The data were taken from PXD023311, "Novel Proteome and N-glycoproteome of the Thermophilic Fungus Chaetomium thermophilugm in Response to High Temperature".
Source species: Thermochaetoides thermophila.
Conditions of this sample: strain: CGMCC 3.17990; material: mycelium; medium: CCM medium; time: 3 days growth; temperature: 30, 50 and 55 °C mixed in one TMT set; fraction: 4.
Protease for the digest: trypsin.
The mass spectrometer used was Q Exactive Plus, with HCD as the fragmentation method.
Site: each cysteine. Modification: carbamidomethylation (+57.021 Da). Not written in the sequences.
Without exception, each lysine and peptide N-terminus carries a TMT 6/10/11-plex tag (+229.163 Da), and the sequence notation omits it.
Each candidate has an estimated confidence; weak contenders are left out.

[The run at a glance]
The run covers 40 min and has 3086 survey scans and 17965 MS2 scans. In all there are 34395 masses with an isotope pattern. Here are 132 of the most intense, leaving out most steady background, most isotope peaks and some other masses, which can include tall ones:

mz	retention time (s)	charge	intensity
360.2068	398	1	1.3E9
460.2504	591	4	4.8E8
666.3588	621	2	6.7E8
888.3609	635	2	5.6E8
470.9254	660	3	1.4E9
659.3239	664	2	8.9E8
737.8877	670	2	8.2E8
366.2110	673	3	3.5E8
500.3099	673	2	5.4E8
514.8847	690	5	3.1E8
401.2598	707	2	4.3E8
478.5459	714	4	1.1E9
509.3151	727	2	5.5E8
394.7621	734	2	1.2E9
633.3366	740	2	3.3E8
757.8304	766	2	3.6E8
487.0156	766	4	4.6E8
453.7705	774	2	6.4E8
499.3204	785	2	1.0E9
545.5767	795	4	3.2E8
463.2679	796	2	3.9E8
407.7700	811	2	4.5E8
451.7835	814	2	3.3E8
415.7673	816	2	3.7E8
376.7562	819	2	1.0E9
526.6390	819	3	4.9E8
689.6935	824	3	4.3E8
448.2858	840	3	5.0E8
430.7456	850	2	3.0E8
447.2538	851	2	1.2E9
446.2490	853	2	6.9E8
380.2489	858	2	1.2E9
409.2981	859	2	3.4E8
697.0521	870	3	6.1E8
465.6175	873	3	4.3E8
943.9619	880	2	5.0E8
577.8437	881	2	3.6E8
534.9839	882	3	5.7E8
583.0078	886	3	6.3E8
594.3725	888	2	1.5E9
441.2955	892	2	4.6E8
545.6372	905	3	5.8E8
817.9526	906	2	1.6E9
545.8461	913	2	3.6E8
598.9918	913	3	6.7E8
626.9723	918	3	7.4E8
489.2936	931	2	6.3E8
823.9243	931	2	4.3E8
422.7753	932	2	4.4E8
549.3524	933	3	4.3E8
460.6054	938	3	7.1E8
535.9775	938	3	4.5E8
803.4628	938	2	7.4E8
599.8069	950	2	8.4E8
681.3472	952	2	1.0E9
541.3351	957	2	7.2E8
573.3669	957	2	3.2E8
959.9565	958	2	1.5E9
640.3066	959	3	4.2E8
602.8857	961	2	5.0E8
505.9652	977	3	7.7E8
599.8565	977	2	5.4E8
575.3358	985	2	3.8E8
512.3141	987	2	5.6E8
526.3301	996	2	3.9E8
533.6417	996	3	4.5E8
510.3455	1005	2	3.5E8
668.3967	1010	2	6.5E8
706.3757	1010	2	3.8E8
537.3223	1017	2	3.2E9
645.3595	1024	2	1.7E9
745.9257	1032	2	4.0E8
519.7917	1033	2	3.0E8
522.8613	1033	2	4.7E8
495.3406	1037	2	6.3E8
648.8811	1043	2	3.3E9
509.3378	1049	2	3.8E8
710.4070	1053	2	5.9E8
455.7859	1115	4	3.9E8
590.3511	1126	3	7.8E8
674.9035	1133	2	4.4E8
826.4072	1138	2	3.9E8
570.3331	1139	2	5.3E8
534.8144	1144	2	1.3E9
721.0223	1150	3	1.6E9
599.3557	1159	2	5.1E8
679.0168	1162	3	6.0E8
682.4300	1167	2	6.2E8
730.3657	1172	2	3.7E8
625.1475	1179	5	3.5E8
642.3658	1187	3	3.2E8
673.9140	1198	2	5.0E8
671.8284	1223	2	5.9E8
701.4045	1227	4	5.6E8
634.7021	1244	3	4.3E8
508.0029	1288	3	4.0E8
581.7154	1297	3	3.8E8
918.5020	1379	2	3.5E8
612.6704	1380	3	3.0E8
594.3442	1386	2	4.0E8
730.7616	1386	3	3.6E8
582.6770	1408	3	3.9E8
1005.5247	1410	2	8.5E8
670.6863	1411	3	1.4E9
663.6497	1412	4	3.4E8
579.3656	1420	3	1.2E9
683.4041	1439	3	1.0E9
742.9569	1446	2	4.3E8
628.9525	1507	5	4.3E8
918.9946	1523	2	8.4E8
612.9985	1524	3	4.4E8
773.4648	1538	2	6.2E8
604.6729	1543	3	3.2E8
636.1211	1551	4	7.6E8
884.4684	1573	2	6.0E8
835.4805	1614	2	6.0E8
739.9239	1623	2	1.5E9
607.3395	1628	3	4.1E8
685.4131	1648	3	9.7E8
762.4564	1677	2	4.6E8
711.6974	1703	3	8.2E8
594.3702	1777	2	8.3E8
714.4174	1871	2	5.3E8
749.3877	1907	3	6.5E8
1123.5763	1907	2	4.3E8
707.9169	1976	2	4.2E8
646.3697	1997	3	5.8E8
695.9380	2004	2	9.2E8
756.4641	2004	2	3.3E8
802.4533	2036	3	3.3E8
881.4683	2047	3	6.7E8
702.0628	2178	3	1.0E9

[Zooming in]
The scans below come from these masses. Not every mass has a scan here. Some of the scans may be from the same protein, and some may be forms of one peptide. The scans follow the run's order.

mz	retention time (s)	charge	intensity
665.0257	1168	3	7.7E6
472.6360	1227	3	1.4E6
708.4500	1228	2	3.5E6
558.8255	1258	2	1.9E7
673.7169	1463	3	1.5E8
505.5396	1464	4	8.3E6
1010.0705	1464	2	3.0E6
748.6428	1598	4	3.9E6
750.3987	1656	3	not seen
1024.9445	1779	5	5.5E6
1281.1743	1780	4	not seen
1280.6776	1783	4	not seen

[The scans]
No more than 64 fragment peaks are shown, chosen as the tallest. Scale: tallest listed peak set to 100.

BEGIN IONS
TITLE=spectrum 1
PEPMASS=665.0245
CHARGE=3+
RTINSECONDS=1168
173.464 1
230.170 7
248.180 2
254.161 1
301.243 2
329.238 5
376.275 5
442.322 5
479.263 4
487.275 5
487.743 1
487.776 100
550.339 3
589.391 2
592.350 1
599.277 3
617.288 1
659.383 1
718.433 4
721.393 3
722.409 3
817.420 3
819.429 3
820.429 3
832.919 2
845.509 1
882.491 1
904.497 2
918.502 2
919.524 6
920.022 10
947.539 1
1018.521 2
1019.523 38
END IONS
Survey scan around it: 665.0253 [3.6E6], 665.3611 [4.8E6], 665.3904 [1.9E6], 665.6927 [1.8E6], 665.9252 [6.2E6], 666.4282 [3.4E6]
What it could be:
1) VIFEGEDPRETDK (prob. 0.99)
Protein: Valine--tRNA ligase, mitochondrial (CTHT_0011860, G0S102, Chaetomium thermophilum)
Annotation: 230.170: cleaved tag, 254.161: int(PR), 301.243: a1, 329.238: b1, 376.275: y1, 442.322: b2, 479.263: y6-NH3^2, 487.776: y6^2, 589.391: b3, 592.350: y3, 599.277: int(PRETD), 718.433: b4, 721.393: y4, 832.919: y12^2, 904.497: b6, 1019.523: b7

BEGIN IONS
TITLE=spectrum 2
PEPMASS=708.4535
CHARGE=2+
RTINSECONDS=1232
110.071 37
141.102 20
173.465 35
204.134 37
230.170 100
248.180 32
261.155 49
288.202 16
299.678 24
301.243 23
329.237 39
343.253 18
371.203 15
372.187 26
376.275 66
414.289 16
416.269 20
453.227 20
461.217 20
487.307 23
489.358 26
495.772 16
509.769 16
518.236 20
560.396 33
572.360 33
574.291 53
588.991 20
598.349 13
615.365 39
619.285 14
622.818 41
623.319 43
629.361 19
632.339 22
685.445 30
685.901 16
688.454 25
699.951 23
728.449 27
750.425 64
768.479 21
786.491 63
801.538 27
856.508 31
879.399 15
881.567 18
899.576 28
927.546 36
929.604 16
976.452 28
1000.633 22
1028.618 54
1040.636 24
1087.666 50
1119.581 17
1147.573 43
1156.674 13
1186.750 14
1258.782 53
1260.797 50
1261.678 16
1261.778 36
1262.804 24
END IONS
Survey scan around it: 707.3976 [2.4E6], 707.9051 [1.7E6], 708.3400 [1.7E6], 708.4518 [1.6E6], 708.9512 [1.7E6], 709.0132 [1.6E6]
What it could be:
1) VSAQLQAIK (prob. 0.99)
Protein: Valine--tRNA ligase, mitochondrial (CTHT_0011860, G0S102, Chaetomium thermophilum)
Annotation: 230.170: cleaved tag, 301.243: a1, 329.237: b1, 376.275: y1, 416.269: b2, 487.307: b3, 489.358: y2, 560.396: y3, 615.365: b4, 688.454: y4, 728.449: b5, 801.538: y5, 856.508: b6, 927.546: b7, 929.604: y6, 1000.633: y7, 1040.636: b8, 1087.666: y8

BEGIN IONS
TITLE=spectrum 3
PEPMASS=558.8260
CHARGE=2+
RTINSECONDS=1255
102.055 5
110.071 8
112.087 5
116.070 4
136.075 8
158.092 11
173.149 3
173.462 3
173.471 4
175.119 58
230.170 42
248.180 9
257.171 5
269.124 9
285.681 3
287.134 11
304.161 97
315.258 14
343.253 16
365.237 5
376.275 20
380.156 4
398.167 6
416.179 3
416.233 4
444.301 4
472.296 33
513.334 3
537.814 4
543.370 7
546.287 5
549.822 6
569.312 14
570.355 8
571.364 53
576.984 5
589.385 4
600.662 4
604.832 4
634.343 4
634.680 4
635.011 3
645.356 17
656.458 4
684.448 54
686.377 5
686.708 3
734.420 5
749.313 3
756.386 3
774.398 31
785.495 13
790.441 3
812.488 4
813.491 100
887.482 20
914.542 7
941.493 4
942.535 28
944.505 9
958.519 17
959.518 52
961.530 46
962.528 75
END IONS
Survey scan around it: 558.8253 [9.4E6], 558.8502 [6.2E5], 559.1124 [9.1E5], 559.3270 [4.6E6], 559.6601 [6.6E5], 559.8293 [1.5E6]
What it could be:
1) IEVLEER (prob. 0.99)
Protein: Pre-mRNA-splicing factor SPF27 (CTHT_0052340, G0SDM8, Chaetomium thermophilum)
Annotation: 102.055: immonium E, 112.087: immonium R-NH3, 158.092: y1-NH3, 175.119: y1, 230.170: cleaved tag, 287.134: y2-NH3, 304.161: y2, 315.258: a1, 343.253: b1, 416.179: y3-NH3, 444.301: a2, 472.296: b2, 543.370: a3, 546.287: y4, 549.822: prec-H2O^2, 571.364: b3, 645.356: y5, 684.448: b4, 756.386: y6-H2O, 774.398: y6, 785.495: a5, 813.491: b5, 914.542: a6, 942.535: b6

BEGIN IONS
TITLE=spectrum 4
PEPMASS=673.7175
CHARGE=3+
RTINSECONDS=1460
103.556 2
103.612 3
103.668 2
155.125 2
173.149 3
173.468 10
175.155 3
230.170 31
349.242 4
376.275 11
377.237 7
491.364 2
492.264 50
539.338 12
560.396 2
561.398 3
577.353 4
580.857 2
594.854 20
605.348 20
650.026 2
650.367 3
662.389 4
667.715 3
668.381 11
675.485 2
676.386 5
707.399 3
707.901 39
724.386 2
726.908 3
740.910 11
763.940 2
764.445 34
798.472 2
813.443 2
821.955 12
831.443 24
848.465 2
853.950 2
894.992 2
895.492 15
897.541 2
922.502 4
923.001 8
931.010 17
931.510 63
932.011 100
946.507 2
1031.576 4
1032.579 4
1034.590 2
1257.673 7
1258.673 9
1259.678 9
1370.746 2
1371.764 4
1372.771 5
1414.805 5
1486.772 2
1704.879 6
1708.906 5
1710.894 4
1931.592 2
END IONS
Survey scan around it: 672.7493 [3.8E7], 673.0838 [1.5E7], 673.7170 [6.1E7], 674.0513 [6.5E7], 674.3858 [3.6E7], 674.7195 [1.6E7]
What it could be:
1) FDIPEKYEYK (prob. 0.99)
Protein: homogentisate 1,2-dioxygenase (CTHT_0044520, G0S946, Chaetomium thermophilum)
Annotation: 230.170: cleaved tag, 349.242: a1, 376.275: y1, 377.237: b1, 492.264: b2, 539.338: y2, 577.353: a3, 594.854: b6^2, 605.348: b3, 650.367: y3-H2O, 667.715: prec-H2O^3, 668.381: y3, 676.386: b7^2, 707.901: y7^2, 740.910: b8^2, 764.445: y8^2, 821.955: y9^2, 831.443: b5, 1414.805: y7

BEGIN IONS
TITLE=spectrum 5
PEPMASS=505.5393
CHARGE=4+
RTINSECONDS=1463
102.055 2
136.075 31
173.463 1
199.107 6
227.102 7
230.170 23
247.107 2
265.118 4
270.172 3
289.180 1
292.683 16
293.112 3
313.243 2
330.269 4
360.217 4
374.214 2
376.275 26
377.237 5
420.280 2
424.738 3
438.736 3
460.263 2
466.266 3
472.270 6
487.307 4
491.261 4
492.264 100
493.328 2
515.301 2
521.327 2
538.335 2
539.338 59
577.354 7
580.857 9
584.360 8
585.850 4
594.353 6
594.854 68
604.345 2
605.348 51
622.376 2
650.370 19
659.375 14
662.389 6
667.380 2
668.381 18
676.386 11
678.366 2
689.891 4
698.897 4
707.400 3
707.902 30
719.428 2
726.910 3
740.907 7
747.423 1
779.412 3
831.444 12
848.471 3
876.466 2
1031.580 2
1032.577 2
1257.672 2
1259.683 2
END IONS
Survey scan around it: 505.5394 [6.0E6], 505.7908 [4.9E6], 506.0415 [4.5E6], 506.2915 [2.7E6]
The same neutral mass as scan 4, in a different charge state and at about the same time. The peaks in common include that scan's b5, b6^2, b7^2, b8^2, y1, y2, y3 and y7^2.
What it could be:
1) FDIPEKYEYK (prob. 0.99)
Protein: homogentisate 1,2-dioxygenase (CTHT_0044520, G0S946, Chaetomium thermophilum)
Annotation: 102.055: immonium E, 136.075: immonium Y, 199.107: int(PE-CO), 227.102: int(PE), 230.170: cleaved tag, 265.118: int(YE-CO), 270.172: y2^2, 293.112: int(YE), 376.275: y1, 377.237: b1, 472.270: y7^3, 487.307: int(EK), 492.264: b2, 521.327: y2-H2O, 539.338: y2, 577.354: a3, 584.360: int(PEK), 585.850: b6-H2O^2, 594.854: b6^2, 605.348: b3, 650.370: y3-H2O, 659.375: y6^2, 667.380: b7-H2O^2, 668.381: y3, 676.386: b7^2, 698.897: y7-H2O^2, 707.902: y7^2, 740.907: b8^2, 747.423: int(PEKY), 779.412: int(EKYE), 831.444: b5, 876.466: int(PEKYE)

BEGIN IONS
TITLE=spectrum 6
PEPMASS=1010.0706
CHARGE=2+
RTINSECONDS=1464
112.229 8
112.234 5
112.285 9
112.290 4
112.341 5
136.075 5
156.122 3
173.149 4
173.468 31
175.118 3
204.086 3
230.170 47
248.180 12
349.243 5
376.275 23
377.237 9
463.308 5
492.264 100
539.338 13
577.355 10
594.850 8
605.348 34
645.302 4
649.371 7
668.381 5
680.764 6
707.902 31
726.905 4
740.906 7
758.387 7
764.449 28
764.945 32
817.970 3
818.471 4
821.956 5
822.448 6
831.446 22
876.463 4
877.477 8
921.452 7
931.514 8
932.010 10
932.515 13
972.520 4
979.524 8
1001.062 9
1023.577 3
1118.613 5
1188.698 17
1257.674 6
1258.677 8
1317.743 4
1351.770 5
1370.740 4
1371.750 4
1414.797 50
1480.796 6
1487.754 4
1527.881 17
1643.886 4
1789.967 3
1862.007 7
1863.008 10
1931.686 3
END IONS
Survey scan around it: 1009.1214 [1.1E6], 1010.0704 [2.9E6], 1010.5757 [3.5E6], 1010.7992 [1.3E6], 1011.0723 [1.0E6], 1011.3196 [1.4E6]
The same neutral mass as scan 5, at another charge and at about the same time. Shared peaks include scan 5's b3, b5, b6^2, b8^2, y1, y2, y3 and y7^2.
What it could be:
1) FDIPEKYEYK (prob. 0.99)
Protein: homogentisate 1,2-dioxygenase (CTHT_0044520, G0S946, Chaetomium thermophilum)
Annotation: 136.075: immonium Y, 230.170: cleaved tag, 349.243: a1, 376.275: y1, 377.237: b1, 492.264: b2, 539.338: y2, 577.355: a3, 594.850: b6^2, 605.348: b3, 668.381: y3, 707.902: y7^2, 740.906: b8^2, 764.449: y8^2, 764.945: y8^2 13C, 821.956: y9^2, 831.446: b5, 876.463: int(PEKYE), 1001.062: prec-H2O^2, 1188.698: b6, 1317.743: y6, 1351.770: b7, 1414.797: y7, 1480.796: b8, 1527.881: y8

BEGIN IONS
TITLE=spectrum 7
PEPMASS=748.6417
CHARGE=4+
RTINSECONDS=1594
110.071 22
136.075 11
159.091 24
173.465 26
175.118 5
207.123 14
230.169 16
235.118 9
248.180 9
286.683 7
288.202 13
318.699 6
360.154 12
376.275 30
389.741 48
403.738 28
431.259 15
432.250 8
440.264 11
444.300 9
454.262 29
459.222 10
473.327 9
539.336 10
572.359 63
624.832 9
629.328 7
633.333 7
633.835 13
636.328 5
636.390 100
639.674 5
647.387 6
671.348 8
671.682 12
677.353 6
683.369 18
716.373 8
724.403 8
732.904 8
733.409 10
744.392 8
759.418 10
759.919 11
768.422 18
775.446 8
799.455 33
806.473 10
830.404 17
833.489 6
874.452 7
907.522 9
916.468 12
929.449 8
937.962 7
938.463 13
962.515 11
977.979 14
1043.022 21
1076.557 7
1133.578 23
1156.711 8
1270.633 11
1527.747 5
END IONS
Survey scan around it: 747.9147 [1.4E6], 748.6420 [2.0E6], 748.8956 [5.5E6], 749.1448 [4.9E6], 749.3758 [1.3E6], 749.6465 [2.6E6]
What it could be:
1) TLQPHTPFDVVAWHGNYYPYK (prob. 0.99)
Protein: homogentisate 1,2-dioxygenase (CTHT_0044520, G0S946, Chaetomium thermophilum)
Annotation: 110.071: immonium H, 136.075: immonium Y, 159.091: immonium W, 207.123: int(PH-CO), 230.169: cleaved tag, 235.118: int(PH), 318.699: y3^2, 360.154: int(PFD), 376.275: y1, 403.738: b5^2, 444.300: b2, 454.262: b6^2, 459.222: int(PFDV), 539.336: y2, 572.359: b3, 624.832: b9-H2O^2, 629.328: int(PFDVVA), 633.835: b9^2, 636.390: y3, 677.353: b16^3, 683.369: b10^2, 732.904: b11^2, 733.409: b11^2 13C, 744.392: prec-NH3^4, 759.418: b12-H2O^2, 759.919: b12-H2O^2 13C, 768.422: b12^2, 799.455: y4, 806.473: b5, 907.522: b6, 962.515: y5, 1043.022: y15^2, 1076.557: y6, 1133.578: y7, 1270.633: y8, 1527.747: y10

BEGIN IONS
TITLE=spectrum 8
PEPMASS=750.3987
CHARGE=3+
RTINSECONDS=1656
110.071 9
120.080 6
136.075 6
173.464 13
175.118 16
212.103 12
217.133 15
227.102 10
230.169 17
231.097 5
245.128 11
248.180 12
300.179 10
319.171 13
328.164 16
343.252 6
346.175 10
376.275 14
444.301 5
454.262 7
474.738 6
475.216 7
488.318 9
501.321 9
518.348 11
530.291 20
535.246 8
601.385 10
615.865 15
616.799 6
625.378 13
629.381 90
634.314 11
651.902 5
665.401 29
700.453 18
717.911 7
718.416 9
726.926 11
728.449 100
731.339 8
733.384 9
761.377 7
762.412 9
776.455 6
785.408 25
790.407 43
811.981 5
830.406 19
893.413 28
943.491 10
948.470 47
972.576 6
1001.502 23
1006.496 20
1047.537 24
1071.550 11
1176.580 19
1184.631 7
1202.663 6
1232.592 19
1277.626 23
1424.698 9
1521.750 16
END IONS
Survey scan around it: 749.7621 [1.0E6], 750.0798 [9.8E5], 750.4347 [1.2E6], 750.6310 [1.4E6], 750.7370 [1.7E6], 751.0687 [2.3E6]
What it could be:
1) LTGQVPFTEVYCHSLIR (prob. 0.99)
Protein: Valine--tRNA ligase, mitochondrial (CTHT_0011860, G0S102, Chaetomium thermophilum)
Annotation: 110.071: immonium H, 120.080: immonium F, 136.075: immonium Y, 175.118: y1, 217.133: int(PF-CO), 230.169: cleaved tag, 231.097: int(TE), 245.128: int(PF), 328.164: int(PFT-H2O), 343.252: b1, 346.175: int(PFT), 444.301: b2, 474.738: y7^2, 475.216: int(PFTE), 488.318: y4, 501.321: b3, 601.385: a4, 625.378: y5, 629.381: b4, 700.453: a5, 728.449: b5, 761.377: y12^2, 785.408: y6, 948.470: y7, 972.576: b7, 1047.537: y8, 1176.580: y9, 1202.663: b9, 1277.626: y10, 1424.698: y11, 1521.750: y12

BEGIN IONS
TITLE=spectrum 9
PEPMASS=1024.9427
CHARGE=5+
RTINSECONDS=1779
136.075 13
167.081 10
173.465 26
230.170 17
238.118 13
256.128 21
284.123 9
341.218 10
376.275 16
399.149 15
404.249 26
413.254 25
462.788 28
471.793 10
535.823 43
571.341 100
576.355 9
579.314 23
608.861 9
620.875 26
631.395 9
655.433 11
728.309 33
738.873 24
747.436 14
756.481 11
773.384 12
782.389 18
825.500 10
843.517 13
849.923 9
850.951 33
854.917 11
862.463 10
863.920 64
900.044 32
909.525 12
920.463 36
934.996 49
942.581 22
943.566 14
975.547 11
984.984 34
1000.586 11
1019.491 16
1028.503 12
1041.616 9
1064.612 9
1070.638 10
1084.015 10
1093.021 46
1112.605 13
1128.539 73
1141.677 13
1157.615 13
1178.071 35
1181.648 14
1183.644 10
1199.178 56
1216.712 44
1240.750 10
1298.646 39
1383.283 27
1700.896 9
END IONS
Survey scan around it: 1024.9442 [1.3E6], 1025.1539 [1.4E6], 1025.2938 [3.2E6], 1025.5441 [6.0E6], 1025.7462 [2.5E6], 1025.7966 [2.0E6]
What it could be:
1) YEYKN[+0.9840]GFDSYIESEAVPSALPTAQNSPQKPPLGLYAEK isolated at M+1 (prob. 0.90)
Protein: homogentisate 1,2-dioxygenase (CTHT_0044520, G0S946, Chaetomium thermophilum)
Annotation: 136.075: immonium Y, 230.170: cleaved tag, 238.118: int(PSA-H2O), 256.128: int(PSA), 376.275: y1, 576.355: y3, 579.314: b5^2, 608.861: y9^2, 738.873: b8^2, 773.384: b9-H2O^2, 782.389: b9^2, 854.917: b10-H2O^2, 863.920: b10^2, 900.044: y12^2, 909.525: y6, 920.463: b11^2, 943.566: y13^2, 984.984: b12^2, 1000.586: y14^2, 1019.491: b13-H2O^2, 1028.503: b13^2, 1064.612: y15^2, 1084.015: b14-H2O^2, 1093.021: b14^2, 1128.539: b15^2, 1157.615: b5, 1178.071: b16^2, 1199.178: y18^2, 1216.712: y9, 1383.283: y22^2

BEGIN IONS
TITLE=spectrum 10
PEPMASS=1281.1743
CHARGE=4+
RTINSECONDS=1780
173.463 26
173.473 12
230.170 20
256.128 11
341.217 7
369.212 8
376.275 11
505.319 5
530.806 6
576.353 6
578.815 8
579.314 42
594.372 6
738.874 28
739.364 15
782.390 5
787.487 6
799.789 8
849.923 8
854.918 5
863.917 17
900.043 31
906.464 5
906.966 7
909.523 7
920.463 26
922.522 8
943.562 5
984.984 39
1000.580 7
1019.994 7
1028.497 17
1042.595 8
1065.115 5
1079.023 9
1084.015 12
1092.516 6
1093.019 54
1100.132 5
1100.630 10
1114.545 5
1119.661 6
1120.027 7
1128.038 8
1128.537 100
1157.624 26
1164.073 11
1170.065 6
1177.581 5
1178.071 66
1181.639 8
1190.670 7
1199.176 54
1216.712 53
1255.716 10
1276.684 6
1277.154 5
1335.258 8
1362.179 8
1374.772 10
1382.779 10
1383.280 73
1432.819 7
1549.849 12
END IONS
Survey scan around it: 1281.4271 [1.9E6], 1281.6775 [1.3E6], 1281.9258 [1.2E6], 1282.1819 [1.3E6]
What it could be:
1) YEYKN[+0.9840]GFDSYIESEAVPSALPTAQNSPQKPPLGLYAEK isolated at M+2 (prob. 0.90)
Protein: homogentisate 1,2-dioxygenase (CTHT_0044520, G0S946, Chaetomium thermophilum)
Annotation: 230.170: cleaved tag, 256.128: int(PSA), 369.212: int(PSAL), 376.275: y1, 505.319: y2, 576.353: y3, 579.314: b5^2, 738.874: b8^2, 782.390: b9^2, 787.487: y10^2, 799.789: y18^3, 854.918: b10-H2O^2, 863.917: b10^2, 900.043: y12^2, 909.523: y6, 920.463: b11^2, 922.522: y22^3, 943.562: y13^2, 984.984: b12^2, 1000.580: y14^2, 1019.994: b13-NH3^2, 1028.497: b13^2, 1042.595: b4, 1084.015: b14-H2O^2, 1093.019: b14^2, 1100.132: y16^2, 1100.630: y16^2 13C, 1119.661: y8, 1120.027: b15-NH3^2, 1128.537: b15^2, 1157.624: b5, 1178.071: b16^2, 1190.670: y18-NH3^2, 1199.176: y18^2, 1216.712: y9, 1255.716: y19^2, 1362.179: b20^2, 1374.772: y22-NH3^2, 1383.280: y22^2, 1432.819: y23^2

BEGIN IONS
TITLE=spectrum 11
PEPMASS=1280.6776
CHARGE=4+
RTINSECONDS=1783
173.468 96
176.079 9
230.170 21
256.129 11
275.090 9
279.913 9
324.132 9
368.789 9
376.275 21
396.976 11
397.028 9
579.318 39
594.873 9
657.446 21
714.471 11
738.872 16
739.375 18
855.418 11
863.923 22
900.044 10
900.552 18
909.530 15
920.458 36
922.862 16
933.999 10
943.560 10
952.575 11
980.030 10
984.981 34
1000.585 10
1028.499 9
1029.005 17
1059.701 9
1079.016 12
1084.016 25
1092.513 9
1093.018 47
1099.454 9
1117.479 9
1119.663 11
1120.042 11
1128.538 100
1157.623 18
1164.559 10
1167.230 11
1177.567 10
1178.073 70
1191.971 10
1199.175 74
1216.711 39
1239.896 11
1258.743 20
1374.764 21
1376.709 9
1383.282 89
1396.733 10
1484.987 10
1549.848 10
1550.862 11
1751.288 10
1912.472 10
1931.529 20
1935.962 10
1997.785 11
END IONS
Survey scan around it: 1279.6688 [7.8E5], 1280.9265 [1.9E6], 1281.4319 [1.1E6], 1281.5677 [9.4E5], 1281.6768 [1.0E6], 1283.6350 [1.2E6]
What it could be:
1) YEYKN[+0.9840]GFDSYIESEAVPSALPTAQNSPQKPPLGLYAEK (prob. 0.90)
Protein: homogentisate 1,2-dioxygenase (CTHT_0044520, G0S946, Chaetomium thermophilum)
Annotation: 230.170: cleaved tag, 256.129: int(PSA), 376.275: y1, 579.318: b5^2, 738.872: b8^2, 739.375: b8^2 13C, 863.923: b10^2, 900.044: y12^2, 900.552: y12^2 13C, 909.530: y6, 920.458: b11^2, 943.560: y13^2, 984.981: b12^2, 1000.585: y14^2, 1028.499: b13^2, 1029.005: b13^2 13C, 1084.016: b14-H2O^2, 1093.018: b14^2, 1119.663: y8, 1128.538: b15^2, 1157.623: b5, 1178.073: b16^2, 1199.175: y18^2, 1216.711: y9, 1374.764: y22-NH3^2, 1383.282: y22^2

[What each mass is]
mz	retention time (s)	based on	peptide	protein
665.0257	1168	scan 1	VIFEGEDPRETDK	Valine--tRNA ligase, mitochondrial (G0S102)
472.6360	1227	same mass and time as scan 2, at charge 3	VSAQLQAIK	Valine--tRNA ligase, mitochondrial (G0S102)
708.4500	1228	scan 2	VSAQLQAIK	Valine--tRNA ligase, mitochondrial (G0S102)
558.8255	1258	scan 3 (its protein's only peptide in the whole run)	IEVLEER	Pre-mRNA-splicing factor SPF27 (G0SDM8) (rests on one peptide)
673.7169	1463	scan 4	FDIPEKYEYK	homogentisate 1,2-dioxygenase (G0S946)
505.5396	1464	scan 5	FDIPEKYEYK	homogentisate 1,2-dioxygenase (G0S946)
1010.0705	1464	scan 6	FDIPEKYEYK	homogentisate 1,2-dioxygenase (G0S946)
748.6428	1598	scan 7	TLQPHTPFDVVAWHGNYYPYK	homogentisate 1,2-dioxygenase (G0S946)
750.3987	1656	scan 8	LTGQVPFTEVYCHSLIR	Valine--tRNA ligase, mitochondrial (G0S102)
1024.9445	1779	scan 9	YEYKN[+0.9840]GFDSYIESEAVPSALPTAQNSPQKPPLGLYAEK isolated at M+1	homogentisate 1,2-dioxygenase (G0S946)
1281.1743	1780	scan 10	YEYKN[+0.9840]GFDSYIESEAVPSALPTAQNSPQKPPLGLYAEK isolated at M+2	homogentisate 1,2-dioxygenase (G0S946)
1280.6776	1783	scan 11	YEYKN[+0.9840]GFDSYIESEAVPSALPTAQNSPQKPPLGLYAEK	homogentisate 1,2-dioxygenase (G0S946)

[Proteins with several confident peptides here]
- Scans 1, 2 and 8: 3 peptides of Valine--tRNA ligase, mitochondrial (CTHT_0011860, G0S102, Chaetomium thermophilum). These scans cover residues 505-517, 605-621 and 909-917 of its 1037 residues.
- Scans 4, 5, 6, 7, 9, 10 and 11: 3 peptides of homogentisate 1,2-dioxygenase (CTHT_0044520, G0S946, Chaetomium thermophilum). These scans cover residues 6-49 and 276-296 of its 471 residues.